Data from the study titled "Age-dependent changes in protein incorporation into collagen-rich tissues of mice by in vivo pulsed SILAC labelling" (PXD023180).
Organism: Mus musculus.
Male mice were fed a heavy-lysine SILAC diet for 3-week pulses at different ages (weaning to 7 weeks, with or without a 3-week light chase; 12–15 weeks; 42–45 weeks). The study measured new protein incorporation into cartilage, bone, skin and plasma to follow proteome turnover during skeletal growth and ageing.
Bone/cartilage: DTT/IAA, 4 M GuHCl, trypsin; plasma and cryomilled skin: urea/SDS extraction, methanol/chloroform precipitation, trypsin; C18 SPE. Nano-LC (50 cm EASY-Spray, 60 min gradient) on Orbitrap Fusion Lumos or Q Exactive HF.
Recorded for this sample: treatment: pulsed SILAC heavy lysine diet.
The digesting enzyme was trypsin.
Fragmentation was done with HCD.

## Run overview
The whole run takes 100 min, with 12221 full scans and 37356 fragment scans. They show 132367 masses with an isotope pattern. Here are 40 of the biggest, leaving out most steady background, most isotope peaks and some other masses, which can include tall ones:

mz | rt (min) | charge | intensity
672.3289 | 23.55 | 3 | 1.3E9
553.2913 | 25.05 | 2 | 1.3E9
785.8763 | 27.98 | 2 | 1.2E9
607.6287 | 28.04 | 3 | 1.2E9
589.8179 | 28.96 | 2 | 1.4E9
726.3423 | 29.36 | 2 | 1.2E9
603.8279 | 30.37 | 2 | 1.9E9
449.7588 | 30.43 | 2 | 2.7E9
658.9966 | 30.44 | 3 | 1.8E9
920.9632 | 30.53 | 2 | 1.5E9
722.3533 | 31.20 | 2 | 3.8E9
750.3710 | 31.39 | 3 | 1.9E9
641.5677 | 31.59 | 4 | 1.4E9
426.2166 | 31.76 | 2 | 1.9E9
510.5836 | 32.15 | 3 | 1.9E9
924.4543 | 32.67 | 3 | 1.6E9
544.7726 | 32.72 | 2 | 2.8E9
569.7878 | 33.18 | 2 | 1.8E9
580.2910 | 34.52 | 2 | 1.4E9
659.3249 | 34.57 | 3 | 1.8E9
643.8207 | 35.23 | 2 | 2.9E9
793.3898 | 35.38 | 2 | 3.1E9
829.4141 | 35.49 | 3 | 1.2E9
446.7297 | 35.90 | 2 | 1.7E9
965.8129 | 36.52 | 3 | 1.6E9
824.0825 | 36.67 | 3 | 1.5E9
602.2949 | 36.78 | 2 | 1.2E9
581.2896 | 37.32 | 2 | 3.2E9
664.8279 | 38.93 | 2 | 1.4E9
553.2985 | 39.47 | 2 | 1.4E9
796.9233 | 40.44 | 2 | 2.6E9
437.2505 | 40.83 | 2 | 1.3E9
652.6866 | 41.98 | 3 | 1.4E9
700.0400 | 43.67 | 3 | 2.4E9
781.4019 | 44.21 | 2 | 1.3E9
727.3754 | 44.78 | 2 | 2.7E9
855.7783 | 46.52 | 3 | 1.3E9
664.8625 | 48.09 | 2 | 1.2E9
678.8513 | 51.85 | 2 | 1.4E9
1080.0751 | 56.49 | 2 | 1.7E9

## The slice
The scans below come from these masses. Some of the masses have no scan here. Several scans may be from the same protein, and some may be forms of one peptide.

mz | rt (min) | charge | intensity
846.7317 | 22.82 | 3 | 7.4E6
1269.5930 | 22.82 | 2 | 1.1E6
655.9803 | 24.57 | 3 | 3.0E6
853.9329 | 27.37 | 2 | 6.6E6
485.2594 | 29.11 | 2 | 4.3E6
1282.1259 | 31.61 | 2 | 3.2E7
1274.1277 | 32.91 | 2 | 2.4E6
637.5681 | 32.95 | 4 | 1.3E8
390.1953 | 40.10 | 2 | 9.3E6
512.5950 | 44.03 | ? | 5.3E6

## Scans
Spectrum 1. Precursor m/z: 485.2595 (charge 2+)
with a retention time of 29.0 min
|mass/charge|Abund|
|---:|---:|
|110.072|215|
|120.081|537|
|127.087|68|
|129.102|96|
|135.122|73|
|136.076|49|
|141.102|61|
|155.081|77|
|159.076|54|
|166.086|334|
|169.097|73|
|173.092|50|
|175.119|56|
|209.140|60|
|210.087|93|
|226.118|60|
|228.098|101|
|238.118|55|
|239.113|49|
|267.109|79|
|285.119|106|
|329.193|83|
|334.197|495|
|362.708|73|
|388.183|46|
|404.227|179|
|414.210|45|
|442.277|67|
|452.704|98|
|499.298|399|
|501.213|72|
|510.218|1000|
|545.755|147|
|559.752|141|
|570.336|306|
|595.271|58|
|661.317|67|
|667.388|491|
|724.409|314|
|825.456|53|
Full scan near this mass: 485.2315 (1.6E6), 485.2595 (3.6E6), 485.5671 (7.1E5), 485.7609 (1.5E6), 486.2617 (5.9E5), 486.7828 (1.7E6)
Rank 1: GSTGPAGIRGP, 99%
Protein: Collagen alpha-2(I) chain (Col1a2, Q01149)
Peak labels: 141.102 is int. PA-CO, 155.081 is y2-H2O, 159.076 is int. TG, 169.097 is int. PA, 173.092 is y2, 226.118 is int. GPA, 228.098 is b3-H2O, 285.119 is b4-H2O, 329.193 is y3, 334.197 is y7^2, 362.708 is y8^2, 404.227 is y9-H2O^2, 442.277 is y4, 499.298 is y5, 570.336 is y6, 667.388 is y7, 724.409 is y8, 825.456 is y9

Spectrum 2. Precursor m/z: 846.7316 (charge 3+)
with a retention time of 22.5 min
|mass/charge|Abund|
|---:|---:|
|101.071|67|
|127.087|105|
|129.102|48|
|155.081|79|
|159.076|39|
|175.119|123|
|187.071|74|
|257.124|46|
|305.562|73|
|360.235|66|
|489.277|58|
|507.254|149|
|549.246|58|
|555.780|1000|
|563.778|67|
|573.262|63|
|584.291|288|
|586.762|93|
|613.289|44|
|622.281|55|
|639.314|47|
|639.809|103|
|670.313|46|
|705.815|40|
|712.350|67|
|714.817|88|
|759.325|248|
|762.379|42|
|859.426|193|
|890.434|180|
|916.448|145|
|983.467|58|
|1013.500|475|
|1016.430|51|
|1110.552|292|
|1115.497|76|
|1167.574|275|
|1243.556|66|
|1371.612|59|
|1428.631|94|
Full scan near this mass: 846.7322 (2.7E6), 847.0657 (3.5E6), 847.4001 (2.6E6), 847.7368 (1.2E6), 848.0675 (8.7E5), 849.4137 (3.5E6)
Rank 1: GESGNKGEP[Oxidation]GSVGAQGPPGPSGEEGKR, 70%
Protein: Collagen alpha-2(I) chain (Col1a2, Q01149), if the peptide is right
Peak labels: 101.071 is immonium Q, 127.087 is int. GP-CO, 155.081 is int. GP, 159.076 is a2, 175.119 is y1, 187.071 is b2, 257.124 is int. GAQ, 360.235 is y3, 489.277 is y4, 507.254 is y10^2, 549.246 is b12-H2O^2, 555.780 is y11^2, 573.262 is b6, 584.291 is y12^2, 586.762 is b13^2, 622.281 is b14^2, 639.314 is y13-H2O^2, 639.809 is y13-NH3^2, 705.815 is b16-H2O^2, 712.350 is y15^2, 714.817 is b16^2, 759.325 is b8, 762.379 is y7, 859.426 is y8, 890.434 is y19^2, 916.448 is y9, 983.467 is y21^2, 1013.500 is y10, 1016.430 is b11, 1110.552 is y11, 1115.497 is b12, 1167.574 is y12, 1243.556 is b14, 1371.612 is b15, 1428.631 is b16

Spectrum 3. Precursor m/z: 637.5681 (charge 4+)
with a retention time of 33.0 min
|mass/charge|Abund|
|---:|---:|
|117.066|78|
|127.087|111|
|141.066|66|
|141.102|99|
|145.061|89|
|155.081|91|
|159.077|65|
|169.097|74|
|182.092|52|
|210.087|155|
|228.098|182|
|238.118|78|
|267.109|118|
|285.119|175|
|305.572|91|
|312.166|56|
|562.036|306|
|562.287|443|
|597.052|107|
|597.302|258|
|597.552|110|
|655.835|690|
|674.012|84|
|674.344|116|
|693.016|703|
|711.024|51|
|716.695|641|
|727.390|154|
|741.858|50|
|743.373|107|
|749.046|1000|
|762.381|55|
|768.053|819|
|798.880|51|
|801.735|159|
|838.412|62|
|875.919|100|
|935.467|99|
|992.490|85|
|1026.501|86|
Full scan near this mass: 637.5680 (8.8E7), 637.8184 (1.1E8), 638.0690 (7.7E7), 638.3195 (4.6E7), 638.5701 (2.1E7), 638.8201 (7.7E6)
Rank 1: GSTGPAGIRGPNGDAGRPGEPGLM[Oxidation]GPR, 75%; alternatively GSTGPAGIRGPNGDAGRP[Oxidation]GEPGLMGPR, 15%
Positional isomers that this scan does not fully resolve.
Protein: Collagen alpha-2(I) chain (Col1a2, Q01149)
Peak labels (top candidate): 117.066 is a2, 127.087 is int. GP-CO, 141.066 is int. TG-H2O, 141.102 is int. PA-CO, 145.061 is b2, 155.081 is int. GP, 159.077 is int. TG, 169.097 is int. PA, 228.098 is b3-H2O, 285.119 is b4-H2O, 312.166 is y3-NH3, 655.835 is y13^2, 674.012 is y20^3, 674.344 is y20^3 iso1, 693.016 is y21^3, 716.695 is y22^3, 741.858 is y15^2, 749.046 is y23^3, 768.053 is y24^3, 798.880 is y16^2, 801.735 is y25^3, 838.412 is b19^2, 875.919 is y18^2, 1026.501 is y10

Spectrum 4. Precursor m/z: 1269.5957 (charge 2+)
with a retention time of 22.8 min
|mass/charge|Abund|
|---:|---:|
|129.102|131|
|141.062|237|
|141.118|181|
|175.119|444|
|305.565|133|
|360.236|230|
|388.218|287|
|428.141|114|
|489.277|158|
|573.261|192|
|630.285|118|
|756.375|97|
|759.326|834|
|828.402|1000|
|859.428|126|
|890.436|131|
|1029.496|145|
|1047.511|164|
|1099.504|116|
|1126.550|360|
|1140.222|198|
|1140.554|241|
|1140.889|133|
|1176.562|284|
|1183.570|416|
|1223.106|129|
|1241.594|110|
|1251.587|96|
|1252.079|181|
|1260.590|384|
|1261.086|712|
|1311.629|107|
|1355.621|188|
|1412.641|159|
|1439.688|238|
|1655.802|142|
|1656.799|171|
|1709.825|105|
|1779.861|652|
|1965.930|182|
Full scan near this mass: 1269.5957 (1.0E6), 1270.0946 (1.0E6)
Rank 1: GESGNKGEPGSVGAQGPP[Oxidation]GPSGEEGKR, 70%
Protein: Collagen alpha-2(I) chain (Col1a2, Q01149), if the peptide is right
Peak labels: 175.119 is y1, 360.236 is y3, 428.141 is b5-NH3, 489.277 is y4, 573.261 is b6, 630.285 is b7, 759.326 is b8, 859.428 is y8, 890.436 is y19^2, 1029.496 is y10, 1047.511 is y22^2, 1099.504 is b12, 1126.550 is y11, 1176.562 is y25^2, 1183.570 is y12, 1260.590 is precursor-H2O^2, 1261.086 is precursor-NH3^2, 1311.629 is y13, 1355.621 is b15, 1412.641 is b16, 1439.688 is y15, 1779.861 is y19, 1965.930 is y21

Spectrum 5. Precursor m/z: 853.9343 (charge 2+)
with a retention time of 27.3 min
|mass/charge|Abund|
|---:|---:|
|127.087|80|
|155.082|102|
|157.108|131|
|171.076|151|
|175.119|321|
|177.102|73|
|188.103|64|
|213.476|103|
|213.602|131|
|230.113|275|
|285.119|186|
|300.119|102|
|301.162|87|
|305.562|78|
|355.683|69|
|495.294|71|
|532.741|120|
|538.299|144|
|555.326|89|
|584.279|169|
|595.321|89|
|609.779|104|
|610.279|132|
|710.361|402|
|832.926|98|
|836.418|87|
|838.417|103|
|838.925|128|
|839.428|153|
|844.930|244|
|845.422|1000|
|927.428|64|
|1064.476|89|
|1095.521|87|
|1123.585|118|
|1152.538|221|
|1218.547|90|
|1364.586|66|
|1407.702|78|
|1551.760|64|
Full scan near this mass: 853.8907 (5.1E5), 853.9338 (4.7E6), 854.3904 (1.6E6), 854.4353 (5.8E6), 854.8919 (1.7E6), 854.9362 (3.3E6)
Rank 1: RGSPGEAGSAGPAGPP[Oxidation]GLR, 35%
Protein: Collagen alpha-2(I) chain (Col1a2, Q01149), if the peptide is right
Peak labels: 127.087 is int. PG-CO, 155.082 is int. PG, 157.108 is y1-H2O, 171.076 is int. P[Oxidation]G, 175.119 is y1, 301.162 is b3, 538.299 is y5-NH3, 555.326 is y5, 584.279 is b6, 595.321 is y6-NH3, 844.930 is precursor-H2O^2, 845.422 is precursor-NH3^2, 927.428 is b11, 1095.521 is b13, 1123.585 is y13, 1152.538 is b14

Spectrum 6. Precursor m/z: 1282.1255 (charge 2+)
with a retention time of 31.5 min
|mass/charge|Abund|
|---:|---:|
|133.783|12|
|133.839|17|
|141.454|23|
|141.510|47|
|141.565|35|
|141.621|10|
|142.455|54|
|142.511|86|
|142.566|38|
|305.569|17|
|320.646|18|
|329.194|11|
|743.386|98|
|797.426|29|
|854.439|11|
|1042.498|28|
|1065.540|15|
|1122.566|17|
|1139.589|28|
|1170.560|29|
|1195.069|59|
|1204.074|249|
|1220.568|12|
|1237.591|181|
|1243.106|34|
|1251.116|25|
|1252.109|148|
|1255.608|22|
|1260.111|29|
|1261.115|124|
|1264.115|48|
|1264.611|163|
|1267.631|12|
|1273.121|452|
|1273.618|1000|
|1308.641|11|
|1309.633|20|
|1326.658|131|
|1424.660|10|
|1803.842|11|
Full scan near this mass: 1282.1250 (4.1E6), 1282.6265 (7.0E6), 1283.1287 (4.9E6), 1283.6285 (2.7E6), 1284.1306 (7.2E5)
Rank 1: GSTGPAGIRGPNGDAGRP[Oxidation]GEP[Oxidation]GLMGPR, 35%
Protein: Collagen alpha-2(I) chain (Col1a2, Q01149), if the peptide is right
Peak labels: 329.194 is y3, 743.386 is y7, 797.426 is b9, 1042.498 is y10, 1065.540 is b12, 1122.566 is b13, 1195.069 is b26^2, 1220.568 is b14-NH3, 1237.591 is b14, 1273.121 is precursor-H2O^2, 1273.618 is precursor-NH3^2, 1309.633 is y13-NH3, 1326.658 is y13, 1424.660 is y14-NH3, 1803.842 is b20-NH3

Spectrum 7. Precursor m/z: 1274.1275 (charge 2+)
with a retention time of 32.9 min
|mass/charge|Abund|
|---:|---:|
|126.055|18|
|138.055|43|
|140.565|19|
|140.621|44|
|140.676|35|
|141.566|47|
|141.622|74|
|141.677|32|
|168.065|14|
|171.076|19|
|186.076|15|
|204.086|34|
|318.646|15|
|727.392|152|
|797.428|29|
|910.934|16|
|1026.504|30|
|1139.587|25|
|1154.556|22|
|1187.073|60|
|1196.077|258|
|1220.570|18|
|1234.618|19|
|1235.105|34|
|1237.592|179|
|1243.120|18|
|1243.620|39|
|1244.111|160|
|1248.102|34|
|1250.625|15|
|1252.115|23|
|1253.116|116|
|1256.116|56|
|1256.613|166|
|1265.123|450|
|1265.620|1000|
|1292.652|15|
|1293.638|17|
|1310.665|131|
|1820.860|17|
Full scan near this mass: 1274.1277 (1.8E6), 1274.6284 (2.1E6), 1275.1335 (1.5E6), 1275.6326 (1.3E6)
Rank 1: GSTGPAGIRGPNGDAGRP[Oxidation]GEPGLMGPR, 60%
Protein: Collagen alpha-2(I) chain (Col1a2, Q01149), if the peptide is right
Peak labels: 171.076 is int. P[Oxidation]G, 727.392 is y7, 797.428 is b9, 910.934 is b20^2, 1026.504 is y10, 1187.073 is b26^2, 1220.570 is b14-NH3, 1237.592 is b14, 1265.123 is precursor-H2O^2, 1265.620 is precursor-NH3^2, 1292.652 is y13-H2O, 1293.638 is y13-NH3, 1310.665 is y13, 1820.860 is b20

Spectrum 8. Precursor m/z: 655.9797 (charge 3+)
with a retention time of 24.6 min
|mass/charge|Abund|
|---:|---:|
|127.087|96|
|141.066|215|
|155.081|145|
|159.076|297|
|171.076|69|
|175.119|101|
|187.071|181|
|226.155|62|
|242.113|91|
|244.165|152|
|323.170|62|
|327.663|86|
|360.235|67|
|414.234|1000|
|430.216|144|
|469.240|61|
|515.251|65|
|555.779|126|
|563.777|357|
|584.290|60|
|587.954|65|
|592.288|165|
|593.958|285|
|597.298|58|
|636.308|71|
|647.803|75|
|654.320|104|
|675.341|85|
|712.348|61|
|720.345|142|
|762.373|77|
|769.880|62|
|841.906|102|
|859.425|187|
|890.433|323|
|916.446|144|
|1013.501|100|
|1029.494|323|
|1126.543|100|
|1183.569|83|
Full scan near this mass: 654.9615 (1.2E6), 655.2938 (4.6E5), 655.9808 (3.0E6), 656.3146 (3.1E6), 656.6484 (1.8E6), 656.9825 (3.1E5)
Rank 1: GEPGSVGAQGPP[Oxidation]GPSGEEGKR, 75%
Protein: Collagen alpha-2(I) chain (Col1a2, Q01149), if the peptide is right
Peak labels: 127.087 is int. PG-CO, 155.081 is int. PG, 159.076 is a2, 171.076 is int. P[Oxidation]G, 175.119 is y1, 187.071 is b2, 242.113 is int. PGS, 360.235 is y3, 430.216 is y8^2, 469.240 is int. PGSVGA, 515.251 is y10^2, 563.777 is y11^2, 592.288 is y12^2, 593.958 is y19^3, 647.803 is y13-NH3^2, 675.341 is y6, 720.345 is y15^2, 762.373 is y7, 769.880 is y16^2, 841.906 is y18^2, 859.425 is y8, 890.433 is y19^2, 916.446 is y9, 1029.494 is y10, 1126.543 is y11, 1183.569 is y12

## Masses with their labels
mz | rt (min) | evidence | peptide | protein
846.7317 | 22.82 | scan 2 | GESGNKGEP[Oxidation]GSVGAQGPPGPSGEEGKR (uncertain) | Col1a2, if the peptide is right
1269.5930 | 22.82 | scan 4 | GESGNKGEPGSVGAQGPP[Oxidation]GPSGEEGKR (uncertain) | Col1a2, if the peptide is right
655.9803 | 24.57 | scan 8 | GEPGSVGAQGPP[Oxidation]GPSGEEGKR (uncertain) | Col1a2, if the peptide is right
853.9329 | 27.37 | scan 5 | RGSPGEAGSAGPAGPP[Oxidation]GLR (only a guess) | Col1a2, if the peptide is right
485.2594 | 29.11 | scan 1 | GSTGPAGIRGP | Col1a2
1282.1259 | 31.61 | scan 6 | GSTGPAGIRGPNGDAGRP[Oxidation]GEP[Oxidation]GLMGPR (only a guess) | Col1a2, if the peptide is right
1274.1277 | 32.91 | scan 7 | GSTGPAGIRGPNGDAGRP[Oxidation]GEPGLMGPR (uncertain) | Col1a2, if the peptide is right
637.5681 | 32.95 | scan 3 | GSTGPAGIRGPNGDAGRPGEPGLM[Oxidation]GPR (site uncertain) | Col1a2
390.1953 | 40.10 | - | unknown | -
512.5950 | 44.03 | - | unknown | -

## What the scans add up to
- Scans 1 and 3: 2 peptides of Collagen alpha-2(I) chain (Col1a2, Q01149). These scans cover residues 430-456 of its 1372 residues. Scans 2, 4, 5, 6, 7 and 8 may belong here too.